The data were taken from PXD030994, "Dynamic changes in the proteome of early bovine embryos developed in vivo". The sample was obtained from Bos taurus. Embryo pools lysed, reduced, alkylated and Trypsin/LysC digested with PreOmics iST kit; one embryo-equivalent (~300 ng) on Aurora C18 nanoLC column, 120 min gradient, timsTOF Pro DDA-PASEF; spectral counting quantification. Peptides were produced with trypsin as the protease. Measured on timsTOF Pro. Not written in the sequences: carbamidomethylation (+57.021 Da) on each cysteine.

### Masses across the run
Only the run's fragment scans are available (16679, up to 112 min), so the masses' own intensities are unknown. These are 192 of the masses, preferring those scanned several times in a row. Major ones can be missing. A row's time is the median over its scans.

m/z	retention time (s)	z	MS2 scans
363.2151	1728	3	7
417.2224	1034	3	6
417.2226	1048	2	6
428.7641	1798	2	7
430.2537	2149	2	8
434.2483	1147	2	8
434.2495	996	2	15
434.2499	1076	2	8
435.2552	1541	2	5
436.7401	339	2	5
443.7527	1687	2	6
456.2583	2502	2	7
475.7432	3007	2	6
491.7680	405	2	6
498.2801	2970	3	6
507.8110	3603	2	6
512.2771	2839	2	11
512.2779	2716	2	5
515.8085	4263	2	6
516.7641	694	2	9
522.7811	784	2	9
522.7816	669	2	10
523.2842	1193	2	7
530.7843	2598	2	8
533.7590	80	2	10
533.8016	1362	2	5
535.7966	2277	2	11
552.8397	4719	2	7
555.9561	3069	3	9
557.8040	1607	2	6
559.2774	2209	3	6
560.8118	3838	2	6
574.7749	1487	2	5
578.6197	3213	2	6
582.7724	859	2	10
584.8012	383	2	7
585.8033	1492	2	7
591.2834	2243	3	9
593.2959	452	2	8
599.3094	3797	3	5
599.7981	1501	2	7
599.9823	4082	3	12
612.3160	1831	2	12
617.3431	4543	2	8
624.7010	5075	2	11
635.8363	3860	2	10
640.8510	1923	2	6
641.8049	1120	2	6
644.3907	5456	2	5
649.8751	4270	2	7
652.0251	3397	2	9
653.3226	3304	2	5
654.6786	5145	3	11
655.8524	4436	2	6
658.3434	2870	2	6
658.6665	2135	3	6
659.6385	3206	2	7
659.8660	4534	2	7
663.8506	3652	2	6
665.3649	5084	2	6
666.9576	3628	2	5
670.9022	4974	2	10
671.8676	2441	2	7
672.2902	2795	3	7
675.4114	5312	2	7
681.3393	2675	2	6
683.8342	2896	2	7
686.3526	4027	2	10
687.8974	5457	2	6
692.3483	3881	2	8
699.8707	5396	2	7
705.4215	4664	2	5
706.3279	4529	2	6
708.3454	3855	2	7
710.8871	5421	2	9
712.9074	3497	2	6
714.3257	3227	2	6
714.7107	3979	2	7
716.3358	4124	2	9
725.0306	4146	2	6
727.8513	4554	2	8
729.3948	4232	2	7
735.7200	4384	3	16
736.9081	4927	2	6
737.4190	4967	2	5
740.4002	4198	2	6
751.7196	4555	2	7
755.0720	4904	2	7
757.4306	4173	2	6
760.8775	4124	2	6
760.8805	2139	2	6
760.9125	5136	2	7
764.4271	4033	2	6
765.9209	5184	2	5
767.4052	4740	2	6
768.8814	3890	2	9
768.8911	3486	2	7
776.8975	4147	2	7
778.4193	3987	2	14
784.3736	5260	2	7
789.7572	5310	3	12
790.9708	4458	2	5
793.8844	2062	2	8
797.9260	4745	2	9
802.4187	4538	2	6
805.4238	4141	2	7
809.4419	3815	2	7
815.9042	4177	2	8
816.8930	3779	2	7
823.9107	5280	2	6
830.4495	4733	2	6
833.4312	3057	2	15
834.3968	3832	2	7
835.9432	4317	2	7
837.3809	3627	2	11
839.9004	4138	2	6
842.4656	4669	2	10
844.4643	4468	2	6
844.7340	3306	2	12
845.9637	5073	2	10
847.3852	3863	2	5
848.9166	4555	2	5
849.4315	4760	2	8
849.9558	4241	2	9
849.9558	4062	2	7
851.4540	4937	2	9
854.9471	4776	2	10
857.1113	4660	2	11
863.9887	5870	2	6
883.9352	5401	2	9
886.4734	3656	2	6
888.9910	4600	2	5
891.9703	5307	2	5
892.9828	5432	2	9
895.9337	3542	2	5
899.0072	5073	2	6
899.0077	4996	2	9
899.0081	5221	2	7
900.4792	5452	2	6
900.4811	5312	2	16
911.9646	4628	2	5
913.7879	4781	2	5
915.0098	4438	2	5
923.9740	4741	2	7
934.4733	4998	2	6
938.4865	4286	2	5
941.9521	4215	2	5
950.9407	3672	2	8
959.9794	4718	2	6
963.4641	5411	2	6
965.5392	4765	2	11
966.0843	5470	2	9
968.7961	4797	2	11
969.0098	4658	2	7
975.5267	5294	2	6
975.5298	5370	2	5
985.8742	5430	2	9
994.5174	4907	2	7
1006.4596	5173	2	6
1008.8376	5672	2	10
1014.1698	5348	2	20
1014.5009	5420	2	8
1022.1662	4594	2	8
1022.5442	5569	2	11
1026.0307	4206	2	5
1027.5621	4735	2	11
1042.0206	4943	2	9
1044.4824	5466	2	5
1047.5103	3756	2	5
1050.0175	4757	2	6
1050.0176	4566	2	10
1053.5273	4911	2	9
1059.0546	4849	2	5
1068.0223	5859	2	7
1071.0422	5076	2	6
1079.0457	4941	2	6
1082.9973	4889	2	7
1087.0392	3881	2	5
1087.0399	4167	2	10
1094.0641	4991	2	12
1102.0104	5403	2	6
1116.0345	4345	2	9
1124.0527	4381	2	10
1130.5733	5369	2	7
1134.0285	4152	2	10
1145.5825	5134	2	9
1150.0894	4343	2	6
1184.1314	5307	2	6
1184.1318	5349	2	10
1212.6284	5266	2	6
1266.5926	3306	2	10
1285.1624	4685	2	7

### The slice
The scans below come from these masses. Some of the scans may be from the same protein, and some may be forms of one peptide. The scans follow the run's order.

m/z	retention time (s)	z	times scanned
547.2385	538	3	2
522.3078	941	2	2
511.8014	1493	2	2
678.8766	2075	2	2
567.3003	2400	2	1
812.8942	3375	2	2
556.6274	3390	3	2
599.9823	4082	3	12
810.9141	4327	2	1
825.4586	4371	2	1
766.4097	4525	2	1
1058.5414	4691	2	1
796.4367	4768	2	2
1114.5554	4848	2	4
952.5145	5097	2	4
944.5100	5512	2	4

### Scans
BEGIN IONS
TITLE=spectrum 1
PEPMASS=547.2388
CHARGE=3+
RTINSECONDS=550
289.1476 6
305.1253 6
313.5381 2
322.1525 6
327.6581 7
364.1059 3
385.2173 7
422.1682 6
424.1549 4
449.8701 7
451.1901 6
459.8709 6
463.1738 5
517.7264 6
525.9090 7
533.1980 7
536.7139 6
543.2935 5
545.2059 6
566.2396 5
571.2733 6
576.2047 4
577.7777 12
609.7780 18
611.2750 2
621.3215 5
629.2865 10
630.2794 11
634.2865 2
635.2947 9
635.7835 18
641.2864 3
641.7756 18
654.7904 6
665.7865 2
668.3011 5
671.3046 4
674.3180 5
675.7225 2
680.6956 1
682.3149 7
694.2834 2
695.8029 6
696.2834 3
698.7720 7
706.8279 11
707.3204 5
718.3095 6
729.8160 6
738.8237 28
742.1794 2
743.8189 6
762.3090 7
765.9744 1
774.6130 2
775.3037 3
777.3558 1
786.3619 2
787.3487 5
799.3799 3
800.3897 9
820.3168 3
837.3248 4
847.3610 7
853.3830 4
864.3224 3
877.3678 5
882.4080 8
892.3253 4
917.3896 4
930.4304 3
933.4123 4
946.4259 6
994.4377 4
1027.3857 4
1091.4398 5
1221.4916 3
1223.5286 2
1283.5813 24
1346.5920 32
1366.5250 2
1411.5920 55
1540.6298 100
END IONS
Assignments:
| m/z | ion |
|---|---|
| 322.1525 | y2 |
| 451.1901 | y3 |
| 694.2834 | y5 |
| 1027.3857 | y8 |
| 641.7756 | y10++ |
| 1411.5920 | y11 |
| 1540.6298 | y12 |
| 799.3799 | b7 |
| 946.4259 | b8 |
| 305.1253 | y2-NH3 |
| 630.2794 | y5-CH4SO |
| 609.7780 | y10-CH4SO++ |
| 762.3090 | y12-NH3++ |
| 385.2173 | int. EVR |
ID: VEEVRDAM(ox)ENEM(ox)R (99%)

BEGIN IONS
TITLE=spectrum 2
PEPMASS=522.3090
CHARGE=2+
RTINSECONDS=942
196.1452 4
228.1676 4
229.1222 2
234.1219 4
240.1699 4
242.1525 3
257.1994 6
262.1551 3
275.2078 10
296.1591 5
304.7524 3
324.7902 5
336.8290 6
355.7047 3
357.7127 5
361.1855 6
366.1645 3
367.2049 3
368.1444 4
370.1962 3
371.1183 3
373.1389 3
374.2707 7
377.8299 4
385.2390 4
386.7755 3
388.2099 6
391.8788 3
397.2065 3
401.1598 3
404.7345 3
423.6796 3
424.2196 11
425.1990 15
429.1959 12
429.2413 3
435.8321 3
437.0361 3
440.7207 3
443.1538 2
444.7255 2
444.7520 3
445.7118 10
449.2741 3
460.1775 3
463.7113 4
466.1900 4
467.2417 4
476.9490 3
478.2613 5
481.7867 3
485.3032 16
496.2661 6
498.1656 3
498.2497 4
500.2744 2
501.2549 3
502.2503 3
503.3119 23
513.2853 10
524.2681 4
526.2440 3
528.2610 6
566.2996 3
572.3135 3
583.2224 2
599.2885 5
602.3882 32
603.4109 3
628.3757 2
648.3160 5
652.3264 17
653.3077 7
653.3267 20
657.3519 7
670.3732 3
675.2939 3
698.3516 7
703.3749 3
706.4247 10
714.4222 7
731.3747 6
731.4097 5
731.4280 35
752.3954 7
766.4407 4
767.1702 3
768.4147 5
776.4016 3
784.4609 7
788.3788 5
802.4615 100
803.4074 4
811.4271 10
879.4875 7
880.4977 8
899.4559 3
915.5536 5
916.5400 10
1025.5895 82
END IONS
Assignments: none made
ID: no reliable match

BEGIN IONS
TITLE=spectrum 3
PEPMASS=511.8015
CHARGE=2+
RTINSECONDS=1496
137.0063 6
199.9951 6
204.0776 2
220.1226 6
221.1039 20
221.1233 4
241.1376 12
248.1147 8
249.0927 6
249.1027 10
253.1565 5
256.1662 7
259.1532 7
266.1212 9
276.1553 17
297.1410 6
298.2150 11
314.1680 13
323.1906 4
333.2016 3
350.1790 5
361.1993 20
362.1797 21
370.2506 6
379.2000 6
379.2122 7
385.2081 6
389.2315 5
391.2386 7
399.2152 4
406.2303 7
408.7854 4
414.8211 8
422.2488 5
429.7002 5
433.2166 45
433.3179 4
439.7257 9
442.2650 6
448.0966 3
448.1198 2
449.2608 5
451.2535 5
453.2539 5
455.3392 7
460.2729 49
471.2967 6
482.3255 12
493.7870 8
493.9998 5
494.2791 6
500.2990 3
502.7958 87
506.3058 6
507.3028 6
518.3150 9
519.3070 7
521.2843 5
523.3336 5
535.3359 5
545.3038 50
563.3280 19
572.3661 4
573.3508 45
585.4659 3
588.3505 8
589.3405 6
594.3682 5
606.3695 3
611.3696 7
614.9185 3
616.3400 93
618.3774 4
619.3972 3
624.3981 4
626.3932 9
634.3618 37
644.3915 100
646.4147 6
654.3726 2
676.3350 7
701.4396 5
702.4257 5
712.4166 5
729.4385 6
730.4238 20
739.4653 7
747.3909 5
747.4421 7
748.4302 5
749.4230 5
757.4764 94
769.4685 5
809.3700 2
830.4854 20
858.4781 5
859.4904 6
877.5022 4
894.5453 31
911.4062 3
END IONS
Assignments:
| m/z | ion |
|---|---|
| 276.1553 | y2 |
| 389.2315 | y3 |
| 460.2729 | y4 |
| 573.3508 | y5 |
| 644.3915 | y6 |
| 757.4764 | y7 |
| 894.5453 | y8 |
| 266.1212 | b2 |
| 379.2122 | b3 |
| 563.3280 | b5 |
| 634.3618 | b6 |
| 747.4421 | b7 |
| 442.2650 | y4-H2O |
| 626.3932 | y6-H2O |
| 739.4653 | y7-H2O |
| 877.5022 | y8-NH3 |
| 248.1147 | b2-H2O |
| 249.1027 | b2-NH3 |
| 361.1993 | b3-H2O |
| 362.1797 | b3-NH3 |
| 433.2166 | b4-NH3 |
| 616.3400 | b6-H2O |
| 729.4385 | b7-H2O |
| 730.4238 | b7-NH3 |
| 858.4781 | b8-H2O |
| 606.3695 | a6 |
| 502.7958 | parent-H2O++ |
| 314.1680 | int. ALE |
ID: QHIALALEK (99%)

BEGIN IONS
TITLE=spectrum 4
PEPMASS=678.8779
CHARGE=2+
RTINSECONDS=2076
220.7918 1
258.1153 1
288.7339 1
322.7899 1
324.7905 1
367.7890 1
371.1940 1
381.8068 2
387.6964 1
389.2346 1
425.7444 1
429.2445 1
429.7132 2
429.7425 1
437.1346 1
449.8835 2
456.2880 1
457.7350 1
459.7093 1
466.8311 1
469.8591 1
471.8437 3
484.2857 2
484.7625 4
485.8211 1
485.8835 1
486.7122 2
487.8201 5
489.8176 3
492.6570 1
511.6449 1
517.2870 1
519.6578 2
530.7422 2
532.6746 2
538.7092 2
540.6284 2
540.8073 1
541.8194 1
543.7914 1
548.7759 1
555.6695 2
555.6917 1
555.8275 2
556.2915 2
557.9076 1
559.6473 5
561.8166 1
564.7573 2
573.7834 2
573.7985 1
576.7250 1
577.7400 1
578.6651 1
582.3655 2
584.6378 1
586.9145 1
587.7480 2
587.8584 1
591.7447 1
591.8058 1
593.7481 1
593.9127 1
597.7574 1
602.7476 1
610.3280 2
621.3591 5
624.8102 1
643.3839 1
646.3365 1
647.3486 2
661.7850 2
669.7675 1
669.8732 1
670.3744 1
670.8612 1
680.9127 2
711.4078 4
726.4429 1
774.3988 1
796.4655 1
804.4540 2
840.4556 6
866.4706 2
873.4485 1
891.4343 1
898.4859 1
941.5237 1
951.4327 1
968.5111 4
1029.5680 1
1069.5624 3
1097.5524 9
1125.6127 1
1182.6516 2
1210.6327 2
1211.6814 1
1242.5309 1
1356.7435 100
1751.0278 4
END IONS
Assignments:
| m/z | ion |
|---|---|
| 389.2346 | y3 |
| 517.2870 | y4 |
| 646.3365 | y5 |
| 774.3988 | y6 |
| 387.6964 | y6++ |
| 873.4485 | y7 |
| 1029.5680 | y8 |
| 621.3591 | y10++ |
| 484.2857 | b4 |
| 711.4078 | b6 |
| 840.4556 | b7 |
| 968.5111 | b8 |
| 484.7625 | b8++ |
| 1097.5524 | b9 |
| 1210.6327 | b10 |
| 1125.6127 | y9-NH3 |
| 456.2880 | a4 |
| 1069.5624 | a9 |
| 669.8732 | parent-H2O++ |
| 670.3744 | parent-NH3++ |
| 1356.7435 | parent |
ID: DVLRVQEQELK (99%)

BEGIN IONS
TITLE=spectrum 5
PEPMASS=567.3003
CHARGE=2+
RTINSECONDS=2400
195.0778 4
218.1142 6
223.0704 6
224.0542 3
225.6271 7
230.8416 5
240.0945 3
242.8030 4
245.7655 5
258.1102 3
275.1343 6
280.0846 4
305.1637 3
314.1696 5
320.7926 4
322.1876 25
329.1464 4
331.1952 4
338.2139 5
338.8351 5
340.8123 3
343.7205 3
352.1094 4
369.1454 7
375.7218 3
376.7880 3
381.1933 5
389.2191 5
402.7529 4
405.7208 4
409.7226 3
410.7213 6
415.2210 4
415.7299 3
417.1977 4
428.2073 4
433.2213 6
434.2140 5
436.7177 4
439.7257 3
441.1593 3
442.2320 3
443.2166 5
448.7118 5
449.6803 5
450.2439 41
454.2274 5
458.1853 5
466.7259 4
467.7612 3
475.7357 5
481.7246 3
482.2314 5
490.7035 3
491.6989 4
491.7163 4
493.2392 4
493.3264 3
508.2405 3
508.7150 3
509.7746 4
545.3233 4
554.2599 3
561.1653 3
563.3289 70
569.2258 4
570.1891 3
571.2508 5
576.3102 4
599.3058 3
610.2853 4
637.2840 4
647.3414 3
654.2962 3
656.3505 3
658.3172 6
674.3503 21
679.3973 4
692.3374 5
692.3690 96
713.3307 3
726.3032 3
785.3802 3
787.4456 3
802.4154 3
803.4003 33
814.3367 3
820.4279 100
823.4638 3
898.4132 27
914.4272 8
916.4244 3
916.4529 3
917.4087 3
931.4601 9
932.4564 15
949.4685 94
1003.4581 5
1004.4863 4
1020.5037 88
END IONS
Assignments:
| m/z | ion |
|---|---|
| 322.1876 | y2 |
| 450.2439 | y3 |
| 563.3289 | y4 |
| 692.3690 | y5 |
| 820.4279 | y6 |
| 410.7213 | y6++ |
| 949.4685 | y7 |
| 1020.5037 | y8 |
| 314.1696 | b3 |
| 442.2320 | b4 |
| 305.1637 | y2-NH3 |
| 433.2213 | y3-NH3 |
| 802.4154 | y6-H2O |
| 803.4003 | y6-NH3 |
| 931.4601 | y7-H2O |
| 466.7259 | y7-NH3++ |
| 329.1464 | int. AEQ |
| 389.2191 | int. LQF |
| 458.1853 | int. AEQE |
ID: LAEQELQFR (99%)

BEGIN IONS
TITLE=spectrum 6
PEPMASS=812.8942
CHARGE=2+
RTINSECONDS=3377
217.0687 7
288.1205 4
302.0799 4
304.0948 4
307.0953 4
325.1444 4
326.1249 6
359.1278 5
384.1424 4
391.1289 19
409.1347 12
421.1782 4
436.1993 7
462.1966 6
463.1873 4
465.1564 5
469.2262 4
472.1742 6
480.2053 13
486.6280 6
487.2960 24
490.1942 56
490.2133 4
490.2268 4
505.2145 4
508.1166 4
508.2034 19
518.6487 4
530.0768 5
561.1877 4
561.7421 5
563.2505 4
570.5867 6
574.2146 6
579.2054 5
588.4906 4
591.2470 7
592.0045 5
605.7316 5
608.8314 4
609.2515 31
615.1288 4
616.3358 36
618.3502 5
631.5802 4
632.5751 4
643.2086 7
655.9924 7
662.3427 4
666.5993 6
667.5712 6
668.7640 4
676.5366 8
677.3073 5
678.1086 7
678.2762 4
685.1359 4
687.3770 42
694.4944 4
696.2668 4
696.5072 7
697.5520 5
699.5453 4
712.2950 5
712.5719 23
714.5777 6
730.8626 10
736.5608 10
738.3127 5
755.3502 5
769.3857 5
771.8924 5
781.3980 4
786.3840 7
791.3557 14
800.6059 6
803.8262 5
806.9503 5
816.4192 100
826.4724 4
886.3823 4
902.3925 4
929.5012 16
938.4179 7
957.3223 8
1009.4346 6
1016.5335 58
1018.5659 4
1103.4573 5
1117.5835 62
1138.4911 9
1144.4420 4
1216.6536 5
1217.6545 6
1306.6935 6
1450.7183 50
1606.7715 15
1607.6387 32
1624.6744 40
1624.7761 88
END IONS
Assignments:
| m/z | ion |
|---|---|
| 487.2960 | y4 |
| 616.3358 | y5 |
| 687.3770 | y6 |
| 816.4192 | y7 |
| 929.5012 | y8 |
| 1016.5335 | y9 |
| 1117.5835 | y10 |
| 1216.6536 | y11 |
| 608.8314 | y11++ |
| 1450.7183 | y13 |
| 769.3857 | y14++ |
| 409.1347 | b4 |
| 508.2034 | b5 |
| 609.2515 | b6 |
| 938.4179 | b9 |
| 1009.4346 | b10 |
| 1138.4911 | b11 |
| 304.0948 | b3-H2O |
| 391.1289 | b4-H2O |
| 490.1942 | b5-H2O |
| 591.2470 | b6-H2O |
| 678.2762 | b7-H2O |
| 791.3557 | b8-H2O |
| 1624.7761 | parent |
| 1217.6545 | y11 isotope |
ID: SSM(ox)SVTSLEAELQAR (99%)

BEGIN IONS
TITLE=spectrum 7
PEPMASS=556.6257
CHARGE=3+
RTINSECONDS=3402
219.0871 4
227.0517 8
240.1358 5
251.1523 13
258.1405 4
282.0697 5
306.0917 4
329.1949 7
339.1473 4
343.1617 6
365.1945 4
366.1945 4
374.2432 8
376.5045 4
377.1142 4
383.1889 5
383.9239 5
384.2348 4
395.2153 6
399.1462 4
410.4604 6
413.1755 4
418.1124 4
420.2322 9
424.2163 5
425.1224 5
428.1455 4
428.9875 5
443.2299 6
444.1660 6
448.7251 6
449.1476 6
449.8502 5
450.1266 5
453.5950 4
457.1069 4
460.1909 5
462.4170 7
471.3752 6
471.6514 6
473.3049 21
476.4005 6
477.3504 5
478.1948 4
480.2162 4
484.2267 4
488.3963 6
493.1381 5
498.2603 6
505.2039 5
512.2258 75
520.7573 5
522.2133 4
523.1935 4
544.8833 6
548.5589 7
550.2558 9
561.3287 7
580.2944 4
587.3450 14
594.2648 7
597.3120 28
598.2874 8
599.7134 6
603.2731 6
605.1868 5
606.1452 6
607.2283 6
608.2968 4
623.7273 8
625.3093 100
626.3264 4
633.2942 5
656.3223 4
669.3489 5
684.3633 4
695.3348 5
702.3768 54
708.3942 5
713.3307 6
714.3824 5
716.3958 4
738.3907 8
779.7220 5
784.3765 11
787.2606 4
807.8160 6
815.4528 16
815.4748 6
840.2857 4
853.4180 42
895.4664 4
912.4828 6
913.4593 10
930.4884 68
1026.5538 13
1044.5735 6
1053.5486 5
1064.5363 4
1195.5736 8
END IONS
Assignments:
| m/z | ion |
|---|---|
| 374.2432 | y3 |
| 473.3049 | y4 |
| 587.3450 | y5 |
| 702.3768 | y6 |
| 815.4528 | y7 |
| 930.4884 | y8 |
| 251.1523 | b2 |
| 365.1945 | b3 |
| 512.2258 | b4 |
| 625.3093 | b5 |
| 738.3907 | b6 |
| 853.4180 | b7 |
| 1195.5736 | b10 |
| 598.2874 | b10++ |
| 258.1405 | y2-NH3 |
| 684.3633 | y6-H2O |
| 912.4828 | y8-H2O |
| 913.4593 | y8-NH3 |
| 1026.5538 | y9-NH3 |
| 597.3120 | a5 |
| 343.1617 | int. LDN |
ID: LHNM(ox)IIDLDNVVQK (99%)

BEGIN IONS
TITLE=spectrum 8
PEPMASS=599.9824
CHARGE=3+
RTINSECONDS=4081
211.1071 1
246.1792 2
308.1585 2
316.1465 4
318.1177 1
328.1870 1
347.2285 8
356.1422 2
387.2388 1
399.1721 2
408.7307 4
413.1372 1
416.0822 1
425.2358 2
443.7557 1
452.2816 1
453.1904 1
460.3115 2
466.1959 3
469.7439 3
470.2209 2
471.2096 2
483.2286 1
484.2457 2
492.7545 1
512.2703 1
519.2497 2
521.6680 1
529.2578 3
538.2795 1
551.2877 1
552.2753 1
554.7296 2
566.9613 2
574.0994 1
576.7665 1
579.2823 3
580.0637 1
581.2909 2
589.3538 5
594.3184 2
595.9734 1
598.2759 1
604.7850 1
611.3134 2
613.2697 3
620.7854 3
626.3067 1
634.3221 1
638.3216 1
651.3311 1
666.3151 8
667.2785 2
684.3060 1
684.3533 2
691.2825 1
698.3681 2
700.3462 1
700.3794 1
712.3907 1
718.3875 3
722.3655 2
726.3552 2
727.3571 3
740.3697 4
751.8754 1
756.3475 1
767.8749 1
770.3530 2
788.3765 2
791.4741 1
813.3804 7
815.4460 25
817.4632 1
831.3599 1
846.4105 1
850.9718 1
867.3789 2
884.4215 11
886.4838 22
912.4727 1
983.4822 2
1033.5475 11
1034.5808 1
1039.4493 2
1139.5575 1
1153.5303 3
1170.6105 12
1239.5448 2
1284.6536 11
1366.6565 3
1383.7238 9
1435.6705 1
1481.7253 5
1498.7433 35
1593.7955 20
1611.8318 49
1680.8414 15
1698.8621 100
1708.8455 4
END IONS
Assignments:
| m/z | ion |
|---|---|
| 246.1792 | y2 |
| 347.2285 | y3 |
| 460.3115 | y4 |
| 589.3538 | y5 |
| 718.3875 | y6 |
| 815.4460 | y7 |
| 886.4838 | y8 |
| 1033.5475 | y9 |
| 1170.6105 | y10 |
| 1284.6536 | y11 |
| 1383.7238 | y12 |
| 1498.7433 | y13 |
| 1611.8318 | y14 |
| 1698.8621 | y15 |
| 566.9613 | y15+++ |
| 983.4822 | b9 |
| 726.3552 | b13++ |
| 700.3794 | y6-H2O |
| 634.3221 | y11-NH3++ |
| 1481.7253 | y13-NH3 |
| 1680.8414 | y15-H2O |
| 767.8749 | b14-H2O++ |
| 316.1465 | int. SLD |
| 328.1870 | int. LDV |
| 356.1422 | int. PEE |
ID: VSLDVNHFAPEELTVK (99%)

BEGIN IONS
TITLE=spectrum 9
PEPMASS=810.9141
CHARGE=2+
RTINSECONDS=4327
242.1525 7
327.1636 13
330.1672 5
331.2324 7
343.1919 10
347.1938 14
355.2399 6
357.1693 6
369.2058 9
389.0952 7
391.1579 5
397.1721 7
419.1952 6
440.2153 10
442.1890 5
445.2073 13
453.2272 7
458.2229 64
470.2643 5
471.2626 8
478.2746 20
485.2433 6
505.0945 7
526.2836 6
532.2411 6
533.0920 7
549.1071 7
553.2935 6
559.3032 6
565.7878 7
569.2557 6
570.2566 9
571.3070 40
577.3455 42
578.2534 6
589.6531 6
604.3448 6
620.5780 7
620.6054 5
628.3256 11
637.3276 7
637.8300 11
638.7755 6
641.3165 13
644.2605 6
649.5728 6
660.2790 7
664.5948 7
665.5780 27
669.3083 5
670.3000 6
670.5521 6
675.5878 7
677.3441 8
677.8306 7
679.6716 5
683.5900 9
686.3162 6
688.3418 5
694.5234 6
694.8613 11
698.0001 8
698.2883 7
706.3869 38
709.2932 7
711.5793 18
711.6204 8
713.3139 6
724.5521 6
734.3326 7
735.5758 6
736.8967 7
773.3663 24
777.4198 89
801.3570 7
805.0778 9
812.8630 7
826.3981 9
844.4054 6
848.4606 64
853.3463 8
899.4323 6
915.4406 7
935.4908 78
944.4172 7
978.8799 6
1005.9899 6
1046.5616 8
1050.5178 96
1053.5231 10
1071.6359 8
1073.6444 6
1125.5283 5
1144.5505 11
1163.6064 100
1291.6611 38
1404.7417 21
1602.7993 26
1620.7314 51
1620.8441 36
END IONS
Assignments:
| m/z | ion |
|---|---|
| 478.2746 | y4 |
| 577.3455 | y5 |
| 706.3869 | y6 |
| 777.4198 | y7 |
| 848.4606 | y8 |
| 935.4908 | y9 |
| 1050.5178 | y10 |
| 1163.6064 | y11 |
| 1291.6611 | y12 |
| 1404.7417 | y13 |
| 330.1672 | b3 |
| 458.2229 | b4 |
| 571.3070 | b5 |
| 773.3663 | b7 |
| 844.4054 | b8 |
| 915.4406 | b9 |
| 637.3276 | y12-H2O++ |
| 440.2153 | b4-H2O |
| 553.2935 | b5-H2O |
| 669.3083 | b6-NH3 |
| 826.3981 | b8-H2O |
| 1125.5283 | b11-H2O |
| 637.8300 | y12-H2O++ isotope |
ID: DTLQLDSAAEVGFVR (99%)

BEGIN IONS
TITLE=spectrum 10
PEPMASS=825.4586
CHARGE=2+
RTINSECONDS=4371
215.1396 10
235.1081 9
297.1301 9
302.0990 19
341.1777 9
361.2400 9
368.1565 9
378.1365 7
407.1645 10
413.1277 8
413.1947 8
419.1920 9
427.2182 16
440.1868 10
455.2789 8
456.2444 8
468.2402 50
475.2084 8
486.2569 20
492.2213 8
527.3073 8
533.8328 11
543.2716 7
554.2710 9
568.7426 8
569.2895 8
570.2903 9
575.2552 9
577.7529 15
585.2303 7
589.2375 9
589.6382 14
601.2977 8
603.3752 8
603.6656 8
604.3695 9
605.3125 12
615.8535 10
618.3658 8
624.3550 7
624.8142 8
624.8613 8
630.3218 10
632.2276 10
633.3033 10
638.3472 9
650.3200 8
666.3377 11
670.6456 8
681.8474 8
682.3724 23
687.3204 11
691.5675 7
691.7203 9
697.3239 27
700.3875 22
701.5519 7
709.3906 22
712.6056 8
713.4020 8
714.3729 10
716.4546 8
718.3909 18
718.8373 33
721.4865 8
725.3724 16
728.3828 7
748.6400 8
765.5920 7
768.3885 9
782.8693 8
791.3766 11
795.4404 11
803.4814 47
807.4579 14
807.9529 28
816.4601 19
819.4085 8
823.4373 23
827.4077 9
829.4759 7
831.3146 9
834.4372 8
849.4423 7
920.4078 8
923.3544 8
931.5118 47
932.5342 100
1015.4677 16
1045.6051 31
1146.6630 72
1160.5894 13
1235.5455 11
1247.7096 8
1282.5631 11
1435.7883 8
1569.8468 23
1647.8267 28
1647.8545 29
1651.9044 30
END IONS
Assignments:
| m/z | ion |
|---|---|
| 361.2400 | y3 |
| 603.3752 | y5 |
| 716.4546 | y6 |
| 803.4814 | y7 |
| 932.5342 | y8 |
| 1045.6051 | y9 |
| 1146.6630 | y10 |
| 1247.7096 | y11 |
| 624.3550 | y11++ |
| 1435.7883 | y13 |
| 215.1396 | b2 |
| 605.3125 | b6 |
| 718.3909 | b7 |
| 615.8535 | y11-NH3++ |
| 709.3906 | y13-H2O++ |
| 486.2569 | b5-H2O |
| 700.3875 | b7-H2O |
| 816.4601 | parent-H2O++ |
| 624.8613 | y11++ isotope |
ID: LTTSTTIESIEITIK (99%)

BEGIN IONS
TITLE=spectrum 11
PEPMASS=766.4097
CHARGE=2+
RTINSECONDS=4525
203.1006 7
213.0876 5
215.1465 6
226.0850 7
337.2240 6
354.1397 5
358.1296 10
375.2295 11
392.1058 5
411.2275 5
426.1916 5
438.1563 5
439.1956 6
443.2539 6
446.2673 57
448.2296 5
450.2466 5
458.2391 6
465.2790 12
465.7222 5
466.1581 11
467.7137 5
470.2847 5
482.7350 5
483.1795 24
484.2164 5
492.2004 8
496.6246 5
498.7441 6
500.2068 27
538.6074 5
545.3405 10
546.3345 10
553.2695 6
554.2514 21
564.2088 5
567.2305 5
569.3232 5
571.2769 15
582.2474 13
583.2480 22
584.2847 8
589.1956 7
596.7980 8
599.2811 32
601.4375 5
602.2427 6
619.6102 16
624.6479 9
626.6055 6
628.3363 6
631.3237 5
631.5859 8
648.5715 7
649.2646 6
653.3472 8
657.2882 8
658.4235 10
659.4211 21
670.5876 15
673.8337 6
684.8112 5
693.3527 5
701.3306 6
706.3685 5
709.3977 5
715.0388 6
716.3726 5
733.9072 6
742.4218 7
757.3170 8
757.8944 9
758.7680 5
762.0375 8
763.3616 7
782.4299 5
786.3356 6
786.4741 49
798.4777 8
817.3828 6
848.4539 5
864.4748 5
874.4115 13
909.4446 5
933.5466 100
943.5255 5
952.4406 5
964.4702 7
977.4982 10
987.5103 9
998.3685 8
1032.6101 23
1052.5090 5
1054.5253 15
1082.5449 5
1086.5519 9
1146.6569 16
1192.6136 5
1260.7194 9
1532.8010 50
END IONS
Assignments:
| m/z | ion |
|---|---|
| 375.2295 | y3 |
| 446.2673 | y4 |
| 545.3405 | y5 |
| 658.4235 | y6 |
| 786.4741 | y7 |
| 933.5466 | y8 |
| 1032.6101 | y9 |
| 1146.6569 | y10 |
| 1260.7194 | y11 |
| 500.2068 | b5 |
| 599.2811 | b6 |
| 874.4115 | b8 |
| 1086.5519 | b10 |
| 483.1795 | b5-NH3 |
| 582.2474 | b6-NH3 |
| 571.2769 | a6 |
| 757.8944 | parent-NH3++ |
ID: AAENNVFQLVATVR (99%)

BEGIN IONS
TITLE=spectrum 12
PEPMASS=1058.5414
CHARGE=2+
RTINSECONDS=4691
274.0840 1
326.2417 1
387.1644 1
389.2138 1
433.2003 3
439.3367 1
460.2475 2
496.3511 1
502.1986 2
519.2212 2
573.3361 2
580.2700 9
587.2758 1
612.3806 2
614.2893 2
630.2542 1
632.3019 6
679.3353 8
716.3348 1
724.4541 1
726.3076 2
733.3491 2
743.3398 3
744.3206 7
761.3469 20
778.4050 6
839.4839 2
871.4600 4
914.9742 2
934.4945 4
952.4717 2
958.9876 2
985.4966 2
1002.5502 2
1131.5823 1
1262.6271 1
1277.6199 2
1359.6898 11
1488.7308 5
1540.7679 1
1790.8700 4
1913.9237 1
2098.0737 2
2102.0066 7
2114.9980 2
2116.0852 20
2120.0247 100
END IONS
Assignments:
| m/z | ion |
|---|---|
| 389.2138 | y4 |
| 460.2475 | y5 |
| 573.3361 | y6 |
| 871.4600 | y9 |
| 985.4966 | y10 |
| 1277.6199 | y12 |
| 1790.8700 | y17 |
| 952.4717 | y18++ |
| 326.2417 | b3 |
| 496.3511 | b5 |
| 724.4541 | b7 |
| 839.4839 | b8 |
| 1002.5502 | b9 |
| 1131.5823 | b10 |
| 2116.0852 | parent |
ID: IVLIGDLDYENPSNLAAGNK (90%)

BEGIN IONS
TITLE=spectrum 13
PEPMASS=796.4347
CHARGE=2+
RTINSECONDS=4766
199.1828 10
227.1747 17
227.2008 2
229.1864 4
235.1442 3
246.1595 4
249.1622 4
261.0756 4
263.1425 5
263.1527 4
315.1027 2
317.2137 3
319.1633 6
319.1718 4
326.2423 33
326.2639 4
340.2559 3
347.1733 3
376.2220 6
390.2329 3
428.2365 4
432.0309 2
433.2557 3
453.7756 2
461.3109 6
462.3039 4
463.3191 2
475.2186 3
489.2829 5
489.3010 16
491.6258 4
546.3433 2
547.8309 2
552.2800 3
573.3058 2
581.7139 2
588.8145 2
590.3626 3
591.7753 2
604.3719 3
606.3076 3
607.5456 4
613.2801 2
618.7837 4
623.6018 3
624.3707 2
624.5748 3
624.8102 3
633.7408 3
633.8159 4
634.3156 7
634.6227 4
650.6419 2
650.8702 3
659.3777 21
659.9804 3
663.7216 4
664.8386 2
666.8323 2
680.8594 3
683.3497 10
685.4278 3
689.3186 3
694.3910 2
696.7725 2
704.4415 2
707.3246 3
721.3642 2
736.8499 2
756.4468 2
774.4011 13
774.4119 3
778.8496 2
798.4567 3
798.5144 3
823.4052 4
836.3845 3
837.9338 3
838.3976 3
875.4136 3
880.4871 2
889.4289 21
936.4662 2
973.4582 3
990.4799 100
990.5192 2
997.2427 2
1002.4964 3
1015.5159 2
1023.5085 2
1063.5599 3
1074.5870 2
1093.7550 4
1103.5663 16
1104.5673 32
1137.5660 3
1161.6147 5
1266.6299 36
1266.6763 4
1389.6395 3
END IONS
Assignments:
| m/z | ion |
|---|---|
| 319.1718 | y3 |
| 659.3777 | y6 |
| 774.4119 | y7 |
| 889.4289 | y8 |
| 990.4799 | y9 |
| 1103.5663 | y10 |
| 552.2800 | y10++ |
| 1266.6299 | y11 |
| 633.8159 | y11++ |
| 683.3497 | y12++ |
| 227.1747 | b2 |
| 326.2423 | b3 |
| 489.3010 | b4 |
| 973.4582 | y9-NH3 |
| 624.8102 | y11-H2O++ |
| 685.4278 | b6-H2O |
| 199.1828 | a2 |
| 461.3109 | a4 |
| 376.2220 | int. LVY |
ID: LLVYITDDNLLSGR (99%)

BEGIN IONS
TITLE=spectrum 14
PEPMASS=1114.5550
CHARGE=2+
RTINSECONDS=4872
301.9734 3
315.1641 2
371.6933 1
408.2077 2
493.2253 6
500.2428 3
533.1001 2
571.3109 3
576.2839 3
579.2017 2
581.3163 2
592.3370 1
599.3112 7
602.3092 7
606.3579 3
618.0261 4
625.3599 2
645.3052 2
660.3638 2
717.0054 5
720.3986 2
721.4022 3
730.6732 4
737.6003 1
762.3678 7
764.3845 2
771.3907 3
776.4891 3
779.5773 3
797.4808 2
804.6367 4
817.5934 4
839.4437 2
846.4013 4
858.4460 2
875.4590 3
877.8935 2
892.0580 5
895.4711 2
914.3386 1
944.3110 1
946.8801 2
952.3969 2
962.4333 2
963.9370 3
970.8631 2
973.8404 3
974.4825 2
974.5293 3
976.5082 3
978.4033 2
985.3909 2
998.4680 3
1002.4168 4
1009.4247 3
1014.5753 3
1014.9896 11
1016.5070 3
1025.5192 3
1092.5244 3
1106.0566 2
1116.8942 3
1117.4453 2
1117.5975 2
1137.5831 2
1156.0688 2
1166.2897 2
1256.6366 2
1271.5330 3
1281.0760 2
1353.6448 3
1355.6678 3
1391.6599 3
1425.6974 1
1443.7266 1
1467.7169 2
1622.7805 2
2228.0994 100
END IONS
Assignments:
| m/z | ion |
|---|---|
| 493.2253 | y5 |
| 976.5082 | y9 |
| 1353.6448 | y12 |
| 315.1641 | b4 |
| 500.2428 | b7 |
| 599.3112 | b8 |
| 762.3678 | b9 |
| 875.4590 | b10 |
| 974.5293 | b11 |
| 1137.5831 | b12 |
| 1622.7805 | b16 |
| 1106.0566 | parent-NH3++ |
| 2228.0994 | parent |
ID: GSVAGGAVYLVYDQELLGSSDK (90%)

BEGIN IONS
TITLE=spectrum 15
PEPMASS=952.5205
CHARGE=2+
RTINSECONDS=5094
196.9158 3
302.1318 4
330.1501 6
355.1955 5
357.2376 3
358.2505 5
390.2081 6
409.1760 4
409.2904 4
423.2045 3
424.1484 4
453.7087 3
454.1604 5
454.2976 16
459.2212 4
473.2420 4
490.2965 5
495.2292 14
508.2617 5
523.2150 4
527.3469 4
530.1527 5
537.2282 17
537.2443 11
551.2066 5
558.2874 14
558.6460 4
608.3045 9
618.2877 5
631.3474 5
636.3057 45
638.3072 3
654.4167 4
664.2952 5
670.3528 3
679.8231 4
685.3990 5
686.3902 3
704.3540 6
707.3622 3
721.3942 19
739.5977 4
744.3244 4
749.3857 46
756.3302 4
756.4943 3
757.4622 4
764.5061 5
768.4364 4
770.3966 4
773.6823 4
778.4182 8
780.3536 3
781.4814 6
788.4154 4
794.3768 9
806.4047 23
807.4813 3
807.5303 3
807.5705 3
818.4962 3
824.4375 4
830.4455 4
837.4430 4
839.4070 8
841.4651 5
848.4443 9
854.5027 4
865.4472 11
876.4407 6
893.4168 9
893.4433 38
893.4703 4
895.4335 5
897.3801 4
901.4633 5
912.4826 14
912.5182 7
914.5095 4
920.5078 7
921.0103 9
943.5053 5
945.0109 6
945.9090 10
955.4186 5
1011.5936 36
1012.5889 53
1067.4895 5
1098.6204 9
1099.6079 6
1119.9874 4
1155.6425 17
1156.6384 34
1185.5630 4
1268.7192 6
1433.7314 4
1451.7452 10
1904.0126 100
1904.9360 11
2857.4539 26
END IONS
Assignments:
| m/z | ion |
|---|---|
| 454.2976 | y4 |
| 654.4167 | y6 |
| 1011.5936 | y9 |
| 1098.6204 | y10 |
| 1155.6425 | y11 |
| 1268.7192 | y12 |
| 390.2081 | b3 |
| 537.2443 | b4 |
| 636.3057 | b5 |
| 749.3857 | b6 |
| 806.4047 | b7 |
| 893.4433 | b8 |
| 473.2420 | b4-CH4SO |
| 618.2877 | b5-H2O |
| 788.4154 | b7-H2O |
| 721.3942 | a6 |
| 778.4182 | a7 |
| 865.4472 | a8 |
| 943.5053 | parent-H2O++ |
| 1904.0126 | parent |
| 355.1955 | int. LGSP |
| 459.2212 | int. PPYT |
ID: LFEM(ox)VLGSPPYTVPLPK (90%)

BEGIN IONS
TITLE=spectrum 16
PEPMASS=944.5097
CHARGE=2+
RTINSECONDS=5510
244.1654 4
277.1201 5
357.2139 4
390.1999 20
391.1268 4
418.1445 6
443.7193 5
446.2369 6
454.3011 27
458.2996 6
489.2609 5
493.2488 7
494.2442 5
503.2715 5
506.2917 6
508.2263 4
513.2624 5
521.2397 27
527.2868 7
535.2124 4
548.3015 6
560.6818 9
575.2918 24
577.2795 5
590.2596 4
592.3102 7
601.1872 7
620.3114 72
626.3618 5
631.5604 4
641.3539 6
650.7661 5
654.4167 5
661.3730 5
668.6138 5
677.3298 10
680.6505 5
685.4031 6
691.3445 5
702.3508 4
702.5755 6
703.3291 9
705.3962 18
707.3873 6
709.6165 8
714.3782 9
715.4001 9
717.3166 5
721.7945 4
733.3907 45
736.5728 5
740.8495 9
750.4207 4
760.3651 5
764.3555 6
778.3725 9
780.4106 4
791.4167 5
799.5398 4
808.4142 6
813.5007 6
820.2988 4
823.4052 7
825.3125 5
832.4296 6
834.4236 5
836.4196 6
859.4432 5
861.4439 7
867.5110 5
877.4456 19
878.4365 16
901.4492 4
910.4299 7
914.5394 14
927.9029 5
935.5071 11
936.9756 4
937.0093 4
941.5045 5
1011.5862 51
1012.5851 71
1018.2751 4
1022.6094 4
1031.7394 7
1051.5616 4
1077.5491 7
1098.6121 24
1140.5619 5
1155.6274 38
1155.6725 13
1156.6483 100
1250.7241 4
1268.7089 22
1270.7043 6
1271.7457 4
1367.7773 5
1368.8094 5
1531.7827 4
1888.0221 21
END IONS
Relative to scan 15, the neutral mass is about 16.02 Da lighter. Shared peaks include that scan's b3, y4, y6, y9, y10, y11 and y12.
Assignments:
| m/z | ion |
|---|---|
| 244.1654 | y2 |
| 454.3011 | y4 |
| 654.4167 | y6 |
| 914.5394 | y8 |
| 1011.5862 | y9 |
| 506.2917 | y9++ |
| 1098.6121 | y10 |
| 1155.6274 | y11 |
| 1268.7089 | y12 |
| 1367.7773 | y13 |
| 390.1999 | b3 |
| 521.2397 | b4 |
| 620.3114 | b5 |
| 733.3907 | b6 |
| 877.4456 | b8 |
| 1531.7827 | b14 |
| 1250.7241 | y12-H2O |
| 626.3618 | y12-NH3++ |
| 859.4432 | b8-H2O |
| 493.2488 | a4 |
| 592.3102 | a5 |
| 705.3962 | a6 |
| 935.5071 | parent-H2O++ |
| 1888.0221 | parent |
| 357.2139 | int. VLGS |
ID: LFEMVLGSPPYTVPLPK (99%)

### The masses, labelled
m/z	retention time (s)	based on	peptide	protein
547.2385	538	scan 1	VEEVRDAM(ox)ENEM(ox)R	IMMT
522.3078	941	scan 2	unknown	-
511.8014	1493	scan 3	QHIALALEK	IMMT
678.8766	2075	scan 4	DVLRVQEQELK	IMMT
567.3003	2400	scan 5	LAEQELQFR	IMMT
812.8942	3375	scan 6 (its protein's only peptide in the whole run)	SSM(ox)SVTSLEAELQAR	SFXN1 (rests on one peptide)
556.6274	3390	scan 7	LHNM(ox)IIDLDNVVQK	IMMT
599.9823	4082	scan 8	VSLDVNHFAPEELTVK	HSPB1
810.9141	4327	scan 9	DTLQLDSAAEVGFVR	MSH2
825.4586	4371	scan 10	LTTSTTIESIEITIK	ADD3
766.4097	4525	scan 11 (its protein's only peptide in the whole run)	AAENNVFQLVATVR	SLC7A6OS (rests on one peptide)
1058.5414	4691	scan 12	IVLIGDLDYENPSNLAAGNK	CDHR3
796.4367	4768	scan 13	LLVYITDDNLLSGR	CDHR3
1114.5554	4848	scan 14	GSVAGGAVYLVYDQELLGSSDK	MICOS13
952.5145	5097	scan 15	LFEM(ox)VLGSPPYTVPLPK	IMMT
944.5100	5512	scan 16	LFEMVLGSPPYTVPLPK	IMMT

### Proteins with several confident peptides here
- Scans 1, 3, 4, 5, 7, 15 and 16: 6 peptides of MICOS complex subunit MIC60 (IMMT, F1MXX0). These scans cover residues 85-101, 320-333, 412-420, 452-464, 480-490 and 501-509 of its 749 residues.
- Scans 12 and 13: 2 peptides of Cadherin-related family member 3 (CDHR3, F1MVQ2). These scans cover residues 407-426 and 647-660 of its 884 residues.